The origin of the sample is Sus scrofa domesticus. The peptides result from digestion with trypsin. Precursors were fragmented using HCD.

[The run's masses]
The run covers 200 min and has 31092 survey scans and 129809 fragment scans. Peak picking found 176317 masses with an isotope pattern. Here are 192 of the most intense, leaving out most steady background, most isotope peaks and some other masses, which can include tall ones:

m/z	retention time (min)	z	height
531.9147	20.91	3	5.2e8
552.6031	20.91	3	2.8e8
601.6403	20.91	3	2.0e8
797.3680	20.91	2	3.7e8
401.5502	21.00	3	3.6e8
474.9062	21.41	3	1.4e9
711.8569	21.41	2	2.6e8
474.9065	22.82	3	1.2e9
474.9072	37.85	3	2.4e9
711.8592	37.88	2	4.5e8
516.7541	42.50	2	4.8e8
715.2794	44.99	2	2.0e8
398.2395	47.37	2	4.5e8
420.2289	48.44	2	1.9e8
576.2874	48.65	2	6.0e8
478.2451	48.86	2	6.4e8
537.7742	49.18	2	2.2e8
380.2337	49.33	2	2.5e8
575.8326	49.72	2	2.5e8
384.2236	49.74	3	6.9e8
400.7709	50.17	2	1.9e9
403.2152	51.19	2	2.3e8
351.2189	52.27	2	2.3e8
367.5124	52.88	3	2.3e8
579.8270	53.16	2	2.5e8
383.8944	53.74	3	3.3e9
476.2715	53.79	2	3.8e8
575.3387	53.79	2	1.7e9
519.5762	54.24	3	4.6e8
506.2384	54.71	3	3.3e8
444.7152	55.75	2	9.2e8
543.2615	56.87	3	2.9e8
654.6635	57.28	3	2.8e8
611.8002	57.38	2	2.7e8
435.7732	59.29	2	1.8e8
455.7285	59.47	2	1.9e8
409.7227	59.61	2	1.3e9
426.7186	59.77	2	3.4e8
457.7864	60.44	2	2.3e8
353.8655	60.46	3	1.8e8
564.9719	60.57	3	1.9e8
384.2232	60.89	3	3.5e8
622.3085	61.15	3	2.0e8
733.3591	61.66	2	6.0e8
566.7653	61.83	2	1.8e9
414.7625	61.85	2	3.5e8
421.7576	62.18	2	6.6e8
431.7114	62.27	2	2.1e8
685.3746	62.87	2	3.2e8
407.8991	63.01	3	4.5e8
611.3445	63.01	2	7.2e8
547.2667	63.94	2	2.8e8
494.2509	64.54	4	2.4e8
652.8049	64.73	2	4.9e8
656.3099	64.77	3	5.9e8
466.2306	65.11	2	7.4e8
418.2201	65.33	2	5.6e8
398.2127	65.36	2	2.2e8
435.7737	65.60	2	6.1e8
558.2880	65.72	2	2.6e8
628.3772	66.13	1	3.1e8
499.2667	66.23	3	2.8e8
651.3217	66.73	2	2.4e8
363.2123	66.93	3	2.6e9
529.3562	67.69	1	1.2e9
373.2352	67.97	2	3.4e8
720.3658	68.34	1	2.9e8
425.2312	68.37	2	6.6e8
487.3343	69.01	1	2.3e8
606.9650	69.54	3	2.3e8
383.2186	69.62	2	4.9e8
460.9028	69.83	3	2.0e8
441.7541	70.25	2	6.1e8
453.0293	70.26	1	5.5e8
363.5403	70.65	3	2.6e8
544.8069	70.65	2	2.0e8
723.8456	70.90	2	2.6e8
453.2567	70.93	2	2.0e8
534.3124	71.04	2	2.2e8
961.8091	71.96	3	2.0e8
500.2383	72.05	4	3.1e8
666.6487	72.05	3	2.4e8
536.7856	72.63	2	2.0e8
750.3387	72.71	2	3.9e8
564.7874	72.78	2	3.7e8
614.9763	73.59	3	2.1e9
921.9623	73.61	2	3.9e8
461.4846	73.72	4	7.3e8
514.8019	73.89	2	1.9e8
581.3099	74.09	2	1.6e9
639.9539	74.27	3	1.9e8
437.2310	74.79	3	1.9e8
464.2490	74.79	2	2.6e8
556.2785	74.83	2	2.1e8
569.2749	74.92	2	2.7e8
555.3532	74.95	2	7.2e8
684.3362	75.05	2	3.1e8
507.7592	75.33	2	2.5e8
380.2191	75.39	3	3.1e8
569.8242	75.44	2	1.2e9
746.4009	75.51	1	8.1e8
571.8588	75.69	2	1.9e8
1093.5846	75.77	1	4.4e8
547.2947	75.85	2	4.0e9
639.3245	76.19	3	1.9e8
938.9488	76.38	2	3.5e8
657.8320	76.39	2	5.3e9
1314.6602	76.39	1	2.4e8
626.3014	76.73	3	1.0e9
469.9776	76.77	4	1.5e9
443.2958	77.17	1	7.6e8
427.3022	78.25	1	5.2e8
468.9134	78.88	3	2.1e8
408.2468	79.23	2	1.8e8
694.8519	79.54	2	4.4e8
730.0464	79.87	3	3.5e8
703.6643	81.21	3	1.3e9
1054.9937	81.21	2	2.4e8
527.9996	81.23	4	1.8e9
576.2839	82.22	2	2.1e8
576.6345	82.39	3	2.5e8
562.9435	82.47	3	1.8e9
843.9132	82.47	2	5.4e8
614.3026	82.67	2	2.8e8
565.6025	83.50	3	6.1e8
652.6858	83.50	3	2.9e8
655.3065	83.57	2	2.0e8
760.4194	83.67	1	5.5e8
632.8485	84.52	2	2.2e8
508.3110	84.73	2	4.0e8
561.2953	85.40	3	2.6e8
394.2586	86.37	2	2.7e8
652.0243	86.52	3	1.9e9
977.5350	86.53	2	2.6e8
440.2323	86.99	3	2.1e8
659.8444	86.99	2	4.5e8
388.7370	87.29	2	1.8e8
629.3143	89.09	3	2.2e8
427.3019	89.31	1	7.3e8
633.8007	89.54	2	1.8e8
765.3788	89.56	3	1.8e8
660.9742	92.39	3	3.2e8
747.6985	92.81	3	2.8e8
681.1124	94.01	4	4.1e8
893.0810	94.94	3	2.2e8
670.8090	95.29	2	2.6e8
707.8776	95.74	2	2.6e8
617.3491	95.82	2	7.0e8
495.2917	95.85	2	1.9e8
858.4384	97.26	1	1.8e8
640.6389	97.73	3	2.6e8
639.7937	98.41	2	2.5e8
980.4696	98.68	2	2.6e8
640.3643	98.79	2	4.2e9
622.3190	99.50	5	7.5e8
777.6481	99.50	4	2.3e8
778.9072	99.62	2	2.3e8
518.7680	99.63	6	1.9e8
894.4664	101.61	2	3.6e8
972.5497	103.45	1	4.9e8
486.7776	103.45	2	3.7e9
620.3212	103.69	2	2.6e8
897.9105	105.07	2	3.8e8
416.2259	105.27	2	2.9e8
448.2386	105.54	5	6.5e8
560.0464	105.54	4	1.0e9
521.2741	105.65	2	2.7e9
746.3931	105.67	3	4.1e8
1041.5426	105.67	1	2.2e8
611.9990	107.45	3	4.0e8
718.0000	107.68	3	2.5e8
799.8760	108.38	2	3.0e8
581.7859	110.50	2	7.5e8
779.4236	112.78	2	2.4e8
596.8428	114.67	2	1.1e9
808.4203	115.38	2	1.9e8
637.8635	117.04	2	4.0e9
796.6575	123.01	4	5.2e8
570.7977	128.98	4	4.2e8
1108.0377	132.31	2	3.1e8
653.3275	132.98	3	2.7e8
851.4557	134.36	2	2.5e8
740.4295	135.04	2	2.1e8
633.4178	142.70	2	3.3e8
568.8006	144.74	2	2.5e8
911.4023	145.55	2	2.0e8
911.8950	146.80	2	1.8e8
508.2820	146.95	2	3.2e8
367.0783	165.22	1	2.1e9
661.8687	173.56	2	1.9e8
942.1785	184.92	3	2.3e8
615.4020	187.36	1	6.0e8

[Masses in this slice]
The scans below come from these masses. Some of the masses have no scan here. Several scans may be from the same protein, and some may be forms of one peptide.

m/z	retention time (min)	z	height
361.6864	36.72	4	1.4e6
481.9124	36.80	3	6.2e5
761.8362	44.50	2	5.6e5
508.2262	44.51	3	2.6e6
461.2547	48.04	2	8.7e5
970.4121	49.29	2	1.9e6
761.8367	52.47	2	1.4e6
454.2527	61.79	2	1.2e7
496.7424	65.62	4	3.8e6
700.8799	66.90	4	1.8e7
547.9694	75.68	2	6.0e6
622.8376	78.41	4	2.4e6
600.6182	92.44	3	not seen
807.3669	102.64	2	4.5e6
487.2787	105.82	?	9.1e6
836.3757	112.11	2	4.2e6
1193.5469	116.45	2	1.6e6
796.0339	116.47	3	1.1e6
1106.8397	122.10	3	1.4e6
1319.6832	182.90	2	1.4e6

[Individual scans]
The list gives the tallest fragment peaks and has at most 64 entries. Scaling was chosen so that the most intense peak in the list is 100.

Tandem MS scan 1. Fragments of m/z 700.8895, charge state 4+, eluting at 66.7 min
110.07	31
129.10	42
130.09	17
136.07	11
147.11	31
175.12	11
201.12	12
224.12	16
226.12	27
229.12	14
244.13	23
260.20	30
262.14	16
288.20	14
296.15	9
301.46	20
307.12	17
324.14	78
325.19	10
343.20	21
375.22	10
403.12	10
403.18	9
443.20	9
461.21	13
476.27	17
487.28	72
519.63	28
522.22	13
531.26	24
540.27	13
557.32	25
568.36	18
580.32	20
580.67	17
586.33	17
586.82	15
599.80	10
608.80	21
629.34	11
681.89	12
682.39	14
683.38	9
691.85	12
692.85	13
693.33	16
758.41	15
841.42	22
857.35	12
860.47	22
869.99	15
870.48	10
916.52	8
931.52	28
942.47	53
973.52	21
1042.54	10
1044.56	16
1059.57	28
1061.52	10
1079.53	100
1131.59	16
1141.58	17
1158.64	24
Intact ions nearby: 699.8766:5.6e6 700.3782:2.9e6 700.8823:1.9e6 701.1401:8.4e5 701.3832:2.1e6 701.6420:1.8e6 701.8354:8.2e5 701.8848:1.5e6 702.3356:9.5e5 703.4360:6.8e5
Ion assignments: 147.11 is y1, 568.36 is y5, 973.52 is y9, 1044.56 is y10, 1131.59 is y11, 931.52 is y18++, 681.89 is b12++, 487.28 is b13+++, 519.63 is b14+++, 557.32 is b15+++, 586.33 is b16+++, 129.10 is y1-H2O, 130.09 is y1-NH3, 201.12 is y2-NH3, 869.99 is b16-H2O++, 870.48 is b16-NH3++, 136.07 is imm(Y), 682.39 is b12++ iso1
Proposed peptide: RREEAPSLRPVAPPISAGGYQPRPAK, 90%

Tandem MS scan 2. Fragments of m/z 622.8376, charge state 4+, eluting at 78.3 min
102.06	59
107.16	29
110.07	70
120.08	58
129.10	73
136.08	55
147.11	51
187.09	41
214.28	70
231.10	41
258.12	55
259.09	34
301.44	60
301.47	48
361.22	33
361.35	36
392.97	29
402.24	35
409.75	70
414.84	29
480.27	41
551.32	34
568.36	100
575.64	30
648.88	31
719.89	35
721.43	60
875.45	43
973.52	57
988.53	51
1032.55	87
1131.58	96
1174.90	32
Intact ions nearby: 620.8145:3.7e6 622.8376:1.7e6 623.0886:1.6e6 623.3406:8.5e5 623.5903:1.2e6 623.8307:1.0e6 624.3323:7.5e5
Relative to scan 1, the neutral mass is about 312.21 Da lighter. Shared peaks include scan 1's y1, y5, y9 and y11.
Ion assignments: 147.11 is y1, 568.36 is y5, 973.52 is y9, 1131.58 is y11, 719.89 is y14++, 480.27 is y14+++, 259.09 is b2, 129.10 is y1-H2O, 551.32 is y5-NH3, 1032.55 is b10-H2O, 102.06 is a1, 231.10 is a2, 136.08 is imm(Y)
Proposed peptide: EEAPSLRPVAPPISAGGYQPRPAK, 90%

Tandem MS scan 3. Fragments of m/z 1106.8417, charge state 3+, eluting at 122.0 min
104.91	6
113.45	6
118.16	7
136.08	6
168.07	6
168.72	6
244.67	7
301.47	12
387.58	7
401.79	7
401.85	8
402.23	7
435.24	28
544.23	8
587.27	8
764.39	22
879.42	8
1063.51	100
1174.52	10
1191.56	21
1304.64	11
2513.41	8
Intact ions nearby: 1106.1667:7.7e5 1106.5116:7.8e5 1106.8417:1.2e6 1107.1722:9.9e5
Ion assignments: 435.24 is y3, 764.39 is y6, 879.42 is y7, 1063.51 is y9, 1191.56 is y10, 1304.64 is y11, 587.27 is y10-H2O++, 136.08 is imm(Y)
Proposed peptide: EC(+57.02)EEIIRN(+0.98)GGETSEMYLIQPSDSIEPYR as its M+2 isotope, 40%; or EC(+57.02)EEIIRNGGETSEMYLIQPSDSIEPYR as its M+3 isotope, 20%

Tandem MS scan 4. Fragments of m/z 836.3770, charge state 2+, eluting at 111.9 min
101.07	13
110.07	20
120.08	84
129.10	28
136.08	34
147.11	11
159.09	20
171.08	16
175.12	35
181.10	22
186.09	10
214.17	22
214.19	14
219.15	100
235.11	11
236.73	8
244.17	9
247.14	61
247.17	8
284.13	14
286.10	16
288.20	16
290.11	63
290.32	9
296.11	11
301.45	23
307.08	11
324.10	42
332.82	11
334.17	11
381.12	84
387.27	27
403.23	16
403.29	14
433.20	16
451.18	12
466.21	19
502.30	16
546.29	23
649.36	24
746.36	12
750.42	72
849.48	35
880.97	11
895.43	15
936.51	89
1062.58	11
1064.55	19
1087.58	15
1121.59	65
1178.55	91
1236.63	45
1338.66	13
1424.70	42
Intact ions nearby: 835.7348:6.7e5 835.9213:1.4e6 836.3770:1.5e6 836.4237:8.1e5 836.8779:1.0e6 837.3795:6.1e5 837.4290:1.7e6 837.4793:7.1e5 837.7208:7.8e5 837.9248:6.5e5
Ion assignments: 147.11 is y1, 433.20 is y4, 546.29 is y5, 895.43 is y7, 1178.55 is y10, 324.10 is b2, 381.12 is b3, 129.10 is y1-H2O, 296.11 is a2, 284.13 is internal PGE, 136.08 is imm(Y), 159.09 is imm(W)
Proposed peptide: YC(+57.02)GIPGEYWLGNDK, 99%

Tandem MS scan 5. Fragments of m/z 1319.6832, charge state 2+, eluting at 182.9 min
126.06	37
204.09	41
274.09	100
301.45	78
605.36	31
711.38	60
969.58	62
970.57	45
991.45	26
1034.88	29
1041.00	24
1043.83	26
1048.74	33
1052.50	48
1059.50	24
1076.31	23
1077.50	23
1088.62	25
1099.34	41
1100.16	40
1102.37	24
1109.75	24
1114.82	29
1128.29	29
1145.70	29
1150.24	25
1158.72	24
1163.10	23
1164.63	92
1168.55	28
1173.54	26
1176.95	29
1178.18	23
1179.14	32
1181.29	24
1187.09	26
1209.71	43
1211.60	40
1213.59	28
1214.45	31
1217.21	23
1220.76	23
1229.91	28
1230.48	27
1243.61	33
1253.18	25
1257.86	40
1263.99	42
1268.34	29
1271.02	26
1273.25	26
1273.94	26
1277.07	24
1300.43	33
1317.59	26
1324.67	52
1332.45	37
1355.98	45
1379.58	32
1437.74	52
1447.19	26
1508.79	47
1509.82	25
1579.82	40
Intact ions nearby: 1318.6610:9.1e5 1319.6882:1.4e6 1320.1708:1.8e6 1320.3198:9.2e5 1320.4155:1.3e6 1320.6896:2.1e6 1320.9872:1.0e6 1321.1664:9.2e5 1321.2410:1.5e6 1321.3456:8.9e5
Ion assignments: 711.38 is y5, 1164.63 is y10, 1324.67 is y11, 1437.74 is y12, 1508.79 is y13, 1579.82 is y14
Proposed peptide: FGEGLLEAELAALC(+57.02)PATLAPYYLR, 90%

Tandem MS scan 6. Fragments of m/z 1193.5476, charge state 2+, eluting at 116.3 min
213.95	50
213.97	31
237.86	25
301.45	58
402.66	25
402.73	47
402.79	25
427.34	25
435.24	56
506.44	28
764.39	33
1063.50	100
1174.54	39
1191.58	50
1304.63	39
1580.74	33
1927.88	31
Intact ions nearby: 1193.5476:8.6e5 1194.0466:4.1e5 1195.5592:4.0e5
Ion assignments: 435.24 is y3, 764.39 is y6, 1063.50 is y9, 1191.58 is y10, 1304.63 is y11, 1927.88 is y16, 1174.54 is y10-NH3
Proposed peptide: NGGETSEMYLIQPSDSIEPYR, 90%

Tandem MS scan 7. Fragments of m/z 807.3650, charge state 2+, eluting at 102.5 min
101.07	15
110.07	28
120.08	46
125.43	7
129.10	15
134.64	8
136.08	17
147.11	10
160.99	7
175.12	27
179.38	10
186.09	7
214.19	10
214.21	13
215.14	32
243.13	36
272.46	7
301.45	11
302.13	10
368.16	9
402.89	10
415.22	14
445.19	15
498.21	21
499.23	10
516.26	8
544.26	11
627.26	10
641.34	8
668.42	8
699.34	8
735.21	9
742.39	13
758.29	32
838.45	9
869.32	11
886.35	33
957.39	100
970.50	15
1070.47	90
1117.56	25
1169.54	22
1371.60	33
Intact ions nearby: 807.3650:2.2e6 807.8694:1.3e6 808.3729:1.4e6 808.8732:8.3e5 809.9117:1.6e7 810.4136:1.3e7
Ion assignments: 175.12 is y1, 498.21 is y3, 627.26 is y4, 758.29 is y5, 886.35 is y6, 957.39 is y7, 1070.47 is y8, 1169.54 is y9, 1371.60 is y11, 243.13 is b2, 445.19 is b4, 544.26 is b5, 869.32 is y6-NH3, 215.14 is a2, 516.26 is a5, 302.13 is internal SDV, 415.22 is internal SDVL, 101.07 is imm(Q), 136.08 is imm(Y)
Proposed peptide: LESDVLAQMEYC(+57.02)R, 99%

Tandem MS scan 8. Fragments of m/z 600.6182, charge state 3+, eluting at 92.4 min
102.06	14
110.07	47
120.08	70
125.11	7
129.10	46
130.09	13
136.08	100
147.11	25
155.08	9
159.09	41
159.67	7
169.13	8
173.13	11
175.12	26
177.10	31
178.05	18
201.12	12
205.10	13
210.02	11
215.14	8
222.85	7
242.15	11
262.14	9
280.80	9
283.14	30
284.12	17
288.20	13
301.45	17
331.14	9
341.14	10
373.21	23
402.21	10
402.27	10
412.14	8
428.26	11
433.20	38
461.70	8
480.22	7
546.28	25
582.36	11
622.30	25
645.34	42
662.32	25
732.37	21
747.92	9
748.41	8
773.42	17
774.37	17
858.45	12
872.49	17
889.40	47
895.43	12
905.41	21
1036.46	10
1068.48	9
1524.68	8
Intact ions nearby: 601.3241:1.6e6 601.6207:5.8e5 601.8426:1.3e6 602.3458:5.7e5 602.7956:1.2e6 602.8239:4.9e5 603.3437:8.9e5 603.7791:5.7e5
Relative to scan 4, the neutral mass is about 128.09 Da heavier. Shared peaks include scan 4's y1, y4, y5 and y7.
Ion assignments: 147.11 is y1, 262.14 is y2, 433.20 is y4, 546.28 is y5, 732.37 is y6, 895.43 is y7, 622.30 is b5, 905.41 is b8, 1068.48 is b9, 129.10 is y1-H2O, 130.09 is y1-NH3, 284.12 is internal PGE, 331.14 is internal C(+57.02)GI, 102.06 is imm(E), 136.08 is imm(Y), 159.09 is imm(W)
Proposed peptide: KYC(+57.02)GIPGEYWLGNDK, 99%

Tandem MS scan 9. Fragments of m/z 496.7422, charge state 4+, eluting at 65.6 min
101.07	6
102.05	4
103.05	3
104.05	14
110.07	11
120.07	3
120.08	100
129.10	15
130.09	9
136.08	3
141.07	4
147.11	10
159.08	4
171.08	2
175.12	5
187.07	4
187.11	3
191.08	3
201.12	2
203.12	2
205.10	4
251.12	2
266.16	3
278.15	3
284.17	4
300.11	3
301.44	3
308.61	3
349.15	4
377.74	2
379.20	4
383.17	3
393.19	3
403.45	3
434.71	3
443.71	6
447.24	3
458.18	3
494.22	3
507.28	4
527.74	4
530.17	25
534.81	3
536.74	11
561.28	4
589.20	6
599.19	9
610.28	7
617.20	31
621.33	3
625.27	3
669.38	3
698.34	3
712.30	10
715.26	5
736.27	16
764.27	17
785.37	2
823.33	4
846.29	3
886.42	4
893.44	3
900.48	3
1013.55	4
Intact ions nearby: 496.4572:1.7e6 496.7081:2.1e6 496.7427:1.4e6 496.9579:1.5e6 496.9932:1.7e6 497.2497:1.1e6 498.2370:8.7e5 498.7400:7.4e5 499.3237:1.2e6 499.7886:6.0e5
Ion assignments: 147.11 is y1, 278.15 is y2, 379.20 is y3, 494.22 is y4, 625.27 is y5, 712.30 is y6, 669.38 is b6, 1013.55 is b10, 507.28 is b10++, 129.10 is y1-H2O, 130.09 is y1-NH3, 823.33 is y7-NH3, 101.07 is imm(Q), 104.05 is imm(M)
Proposed peptide: KGRPMVISSGMQSMDTMK, 90%

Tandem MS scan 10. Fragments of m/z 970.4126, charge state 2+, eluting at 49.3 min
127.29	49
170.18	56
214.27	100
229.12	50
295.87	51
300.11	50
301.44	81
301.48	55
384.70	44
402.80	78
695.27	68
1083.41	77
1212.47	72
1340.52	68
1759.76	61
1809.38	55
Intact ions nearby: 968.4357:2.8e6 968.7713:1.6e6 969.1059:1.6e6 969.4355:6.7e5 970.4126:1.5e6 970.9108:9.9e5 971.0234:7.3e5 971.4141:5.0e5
Ion assignments: 695.27 is y6, 1083.41 is y10, 1212.47 is y11, 1340.52 is y12, 229.12 is b2
Proposed peptide: VENSGLQETSEASEDC(+57.02)GK, 90%

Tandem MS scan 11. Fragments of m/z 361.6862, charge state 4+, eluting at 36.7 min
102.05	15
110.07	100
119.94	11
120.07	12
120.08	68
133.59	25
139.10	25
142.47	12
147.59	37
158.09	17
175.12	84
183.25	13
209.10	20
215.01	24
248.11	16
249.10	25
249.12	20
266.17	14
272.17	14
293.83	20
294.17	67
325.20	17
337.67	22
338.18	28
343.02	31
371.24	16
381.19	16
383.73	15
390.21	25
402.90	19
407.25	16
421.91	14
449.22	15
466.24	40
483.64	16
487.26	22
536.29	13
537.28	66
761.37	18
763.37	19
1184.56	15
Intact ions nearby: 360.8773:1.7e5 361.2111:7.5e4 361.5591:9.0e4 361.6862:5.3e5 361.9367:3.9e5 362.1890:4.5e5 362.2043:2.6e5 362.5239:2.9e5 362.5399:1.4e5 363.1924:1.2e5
Ion assignments: 175.12 is y1, 338.18 is y2, 466.24 is y3, 537.28 is y4, 337.67 is y5++, 761.37 is y6, 381.19 is y6++, 294.17 is b2, 147.59 is b2++, 407.25 is b3, 536.29 is b4, 158.09 is y1-NH3, 449.22 is y3-NH3, 266.17 is a2, 209.10 is internal HA, 102.05 is imm(E), 110.07 is imm(H), 120.08 is imm(F)
Proposed peptide: RHLEFSHAQYR, 99%

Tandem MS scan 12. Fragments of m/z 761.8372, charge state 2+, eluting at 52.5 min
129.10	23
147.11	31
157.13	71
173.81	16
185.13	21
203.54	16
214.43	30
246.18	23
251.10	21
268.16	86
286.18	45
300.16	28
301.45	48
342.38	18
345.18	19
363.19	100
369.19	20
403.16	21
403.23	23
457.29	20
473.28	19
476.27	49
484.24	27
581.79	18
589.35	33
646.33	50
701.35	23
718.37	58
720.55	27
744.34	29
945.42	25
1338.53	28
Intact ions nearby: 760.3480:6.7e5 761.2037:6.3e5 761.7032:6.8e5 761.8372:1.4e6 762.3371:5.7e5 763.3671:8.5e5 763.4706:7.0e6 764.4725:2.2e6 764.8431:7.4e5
Ion assignments: 147.11 is y1, 457.29 is y4, 701.35 is y6, 945.42 is y8, 1338.53 is y11, 185.13 is b2, 300.16 is b3, 129.10 is y1-H2O, 157.13 is a2
Proposed peptide: AIDYDEDEDGRPK, 99%

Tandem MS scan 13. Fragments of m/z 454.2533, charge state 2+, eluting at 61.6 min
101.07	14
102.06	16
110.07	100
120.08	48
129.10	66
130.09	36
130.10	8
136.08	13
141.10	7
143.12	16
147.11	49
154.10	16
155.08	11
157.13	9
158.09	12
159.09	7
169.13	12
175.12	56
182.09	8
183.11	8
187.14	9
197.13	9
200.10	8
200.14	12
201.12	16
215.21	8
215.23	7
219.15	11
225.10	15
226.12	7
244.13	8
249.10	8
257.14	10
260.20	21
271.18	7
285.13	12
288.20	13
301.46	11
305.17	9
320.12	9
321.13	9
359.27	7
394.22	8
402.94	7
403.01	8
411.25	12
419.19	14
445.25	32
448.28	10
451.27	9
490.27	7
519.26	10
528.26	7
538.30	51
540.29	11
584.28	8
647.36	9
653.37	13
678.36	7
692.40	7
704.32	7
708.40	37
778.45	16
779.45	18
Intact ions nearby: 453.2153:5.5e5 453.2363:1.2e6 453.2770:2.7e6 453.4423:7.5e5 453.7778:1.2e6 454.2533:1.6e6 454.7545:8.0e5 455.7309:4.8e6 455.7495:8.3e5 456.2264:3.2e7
Ion assignments: 175.12 is y1, 288.20 is y2, 451.27 is y3, 538.30 is y4, 708.40 is y6, 779.45 is y7, 200.10 is b2, 158.09 is y1-NH3, 271.18 is y2-NH3, 182.09 is b2-H2O, 101.07 is a1, 445.25 is precursor-H2O++, 136.08 is imm(Y)
Proposed peptide: QAGLSYIR, 99%

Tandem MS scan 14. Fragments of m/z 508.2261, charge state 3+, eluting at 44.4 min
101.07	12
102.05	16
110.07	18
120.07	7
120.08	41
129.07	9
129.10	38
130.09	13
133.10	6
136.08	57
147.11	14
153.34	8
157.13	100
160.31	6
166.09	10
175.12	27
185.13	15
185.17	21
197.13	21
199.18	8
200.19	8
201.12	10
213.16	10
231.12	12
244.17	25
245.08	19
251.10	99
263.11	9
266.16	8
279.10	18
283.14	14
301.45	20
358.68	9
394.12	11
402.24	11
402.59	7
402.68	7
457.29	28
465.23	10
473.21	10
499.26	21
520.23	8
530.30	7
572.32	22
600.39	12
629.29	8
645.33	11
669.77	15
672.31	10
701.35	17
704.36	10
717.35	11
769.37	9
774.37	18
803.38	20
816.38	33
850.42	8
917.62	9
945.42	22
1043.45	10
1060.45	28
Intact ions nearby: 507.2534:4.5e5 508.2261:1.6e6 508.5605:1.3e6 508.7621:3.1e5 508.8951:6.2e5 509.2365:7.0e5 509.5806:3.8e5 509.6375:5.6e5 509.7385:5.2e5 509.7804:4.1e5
The same neutral mass as scan 12, at another charge, but 8 min earlier. The peaks in common include that scan's b2, y1, y4, y6 and y8.
Ion assignments: 147.11 is y1, 244.17 is y2, 457.29 is y4, 572.32 is y5, 701.35 is y6, 816.38 is y7, 945.42 is y8, 473.21 is y8++, 1060.45 is y9, 669.77 is y11++, 185.13 is b2, 129.10 is y1-H2O, 130.09 is y1-NH3, 1043.45 is y9-NH3, 157.13 is a2, 394.12 is internal DYD, 102.05 is imm(E), 136.08 is imm(Y)
Proposed peptide: AIDYDEDEDGRPK, 99%

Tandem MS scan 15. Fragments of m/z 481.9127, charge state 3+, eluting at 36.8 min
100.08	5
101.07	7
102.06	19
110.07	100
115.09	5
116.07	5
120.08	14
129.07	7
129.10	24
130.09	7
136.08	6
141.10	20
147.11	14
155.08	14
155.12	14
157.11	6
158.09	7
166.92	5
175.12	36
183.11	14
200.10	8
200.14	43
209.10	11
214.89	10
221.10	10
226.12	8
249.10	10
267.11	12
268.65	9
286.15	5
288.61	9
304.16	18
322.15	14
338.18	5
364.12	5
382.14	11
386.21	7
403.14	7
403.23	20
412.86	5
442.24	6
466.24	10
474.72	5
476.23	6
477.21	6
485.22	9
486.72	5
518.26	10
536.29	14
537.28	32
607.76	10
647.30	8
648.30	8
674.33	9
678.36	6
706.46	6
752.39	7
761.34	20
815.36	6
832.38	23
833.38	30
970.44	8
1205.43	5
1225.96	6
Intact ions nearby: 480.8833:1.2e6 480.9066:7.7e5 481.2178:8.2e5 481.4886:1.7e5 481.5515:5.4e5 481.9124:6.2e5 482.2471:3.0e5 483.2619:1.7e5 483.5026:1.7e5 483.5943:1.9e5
The same neutral mass as scan 11, at another charge and at about the same time. Recurring here: scan 11's b4, y1, y3 and y4.
Ion assignments: 175.12 is y1, 466.24 is y3, 537.28 is y4, 674.33 is y5, 536.29 is b4, 268.65 is b4++, 157.11 is y1-H2O, 158.09 is y1-NH3, 752.39 is b6-H2O, 101.07 is imm(Q), 102.06 is imm(E), 110.07 is imm(H), 120.08 is imm(F), 136.08 is imm(Y)
Proposed peptide: RHLEFSHAQYR, 99%

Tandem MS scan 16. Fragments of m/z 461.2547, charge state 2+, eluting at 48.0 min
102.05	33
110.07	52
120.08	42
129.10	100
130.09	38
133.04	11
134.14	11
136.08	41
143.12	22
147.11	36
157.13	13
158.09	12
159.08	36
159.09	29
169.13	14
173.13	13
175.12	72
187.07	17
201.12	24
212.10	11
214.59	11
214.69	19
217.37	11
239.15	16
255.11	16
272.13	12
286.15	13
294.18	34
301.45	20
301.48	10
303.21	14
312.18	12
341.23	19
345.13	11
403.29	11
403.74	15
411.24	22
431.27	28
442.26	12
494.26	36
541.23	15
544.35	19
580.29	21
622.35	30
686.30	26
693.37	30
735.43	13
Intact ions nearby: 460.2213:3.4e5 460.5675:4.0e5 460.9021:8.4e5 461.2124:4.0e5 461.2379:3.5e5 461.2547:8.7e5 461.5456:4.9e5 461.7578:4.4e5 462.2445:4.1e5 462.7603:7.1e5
Ion assignments: 147.11 is y1, 294.18 is y2, 494.26 is y4, 622.35 is y5, 735.43 is y6, 403.74 is y7++, 187.07 is b2, 129.10 is y1-H2O, 130.09 is y1-NH3, 159.08 is a2, 102.05 is imm(E), 120.08 is imm(F)
Proposed peptide: DALKAEFK, 99%

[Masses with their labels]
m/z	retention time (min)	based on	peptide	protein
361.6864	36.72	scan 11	RHLEFSHAQYR	NANS
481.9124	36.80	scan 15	RHLEFSHAQYR	NANS
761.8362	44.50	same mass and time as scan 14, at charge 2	AIDYDEDEDGRPK	Fibrinogen beta chain (A0A480TMT6)
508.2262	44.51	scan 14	AIDYDEDEDGRPK	Fibrinogen beta chain (A0A480TMT6)
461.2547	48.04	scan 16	DALKAEFK	ATP synthase F1 subunit epsilon (A0A8D0X6E8)
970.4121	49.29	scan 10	VENSGLQETSEASEDC(+57.02)GK	Thymocyte nuclear protein 1 (A0A8D1DVF5)
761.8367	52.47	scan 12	AIDYDEDEDGRPK	Fibrinogen beta chain (A0A480TMT6)
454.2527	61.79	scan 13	QAGLSYIR	ATP synthase F1 subunit epsilon (A0A8D0X6E8)
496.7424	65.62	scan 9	KGRPMVISSGMQSMDTMK	NANS
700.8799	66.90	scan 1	RREEAPSLRPVAPPISAGGYQPRPAK	Fibrinogen beta chain (A0A480TMT6)
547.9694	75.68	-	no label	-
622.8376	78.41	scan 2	EEAPSLRPVAPPISAGGYQPRPAK	Fibrinogen beta chain (A0A480TMT6)
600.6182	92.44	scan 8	KYC(+57.02)GIPGEYWLGNDK	Fibrinogen beta chain (A0A480TMT6)
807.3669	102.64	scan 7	LESDVLAQMEYC(+57.02)R	Fibrinogen beta chain (A0A480TMT6)
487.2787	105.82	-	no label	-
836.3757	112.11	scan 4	YC(+57.02)GIPGEYWLGNDK	Fibrinogen beta chain (A0A480TMT6)
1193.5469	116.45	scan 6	NGGETSEMYLIQPSDSIEPYR	Fibrinogen beta chain (A0A480TMT6)
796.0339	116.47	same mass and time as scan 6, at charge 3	NGGETSEMYLIQPSDSIEPYR	Fibrinogen beta chain (A0A480TMT6)
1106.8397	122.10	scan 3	EC(+57.02)EEIIRN(+0.98)GGETSEMYLIQPSDSIEPYR as its M+2 isotope (only a guess)	Fibrinogen beta chain (A0A480TMT6), if the peptide is right
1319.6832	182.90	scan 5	FGEGLLEAELAALC(+57.02)PATLAPYYLR	HSPB6

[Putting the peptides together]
- Scans 1, 2, 4, 6, 7, 8, 12 and 14: 7 peptides of Fibrinogen beta chain (A0A480TMT6). These scans cover residues 30-42, 56-81, 216-228, 251-271 and 318-332 of its 495 residues. Scan 3 may belong here too.
- Scans 9, 11 and 15: 2 peptides of N-acetylneuraminate-9-phosphate synthase (NANS, A0A4X1U234). These scans cover residues 86-96 and 149-166 of its 359 residues.
- Scans 13 and 16: 2 peptides of ATP synthase F1 subunit epsilon (A0A8D0X6E8). These scans cover residues 98-105 and 116-123 of its 142 residues.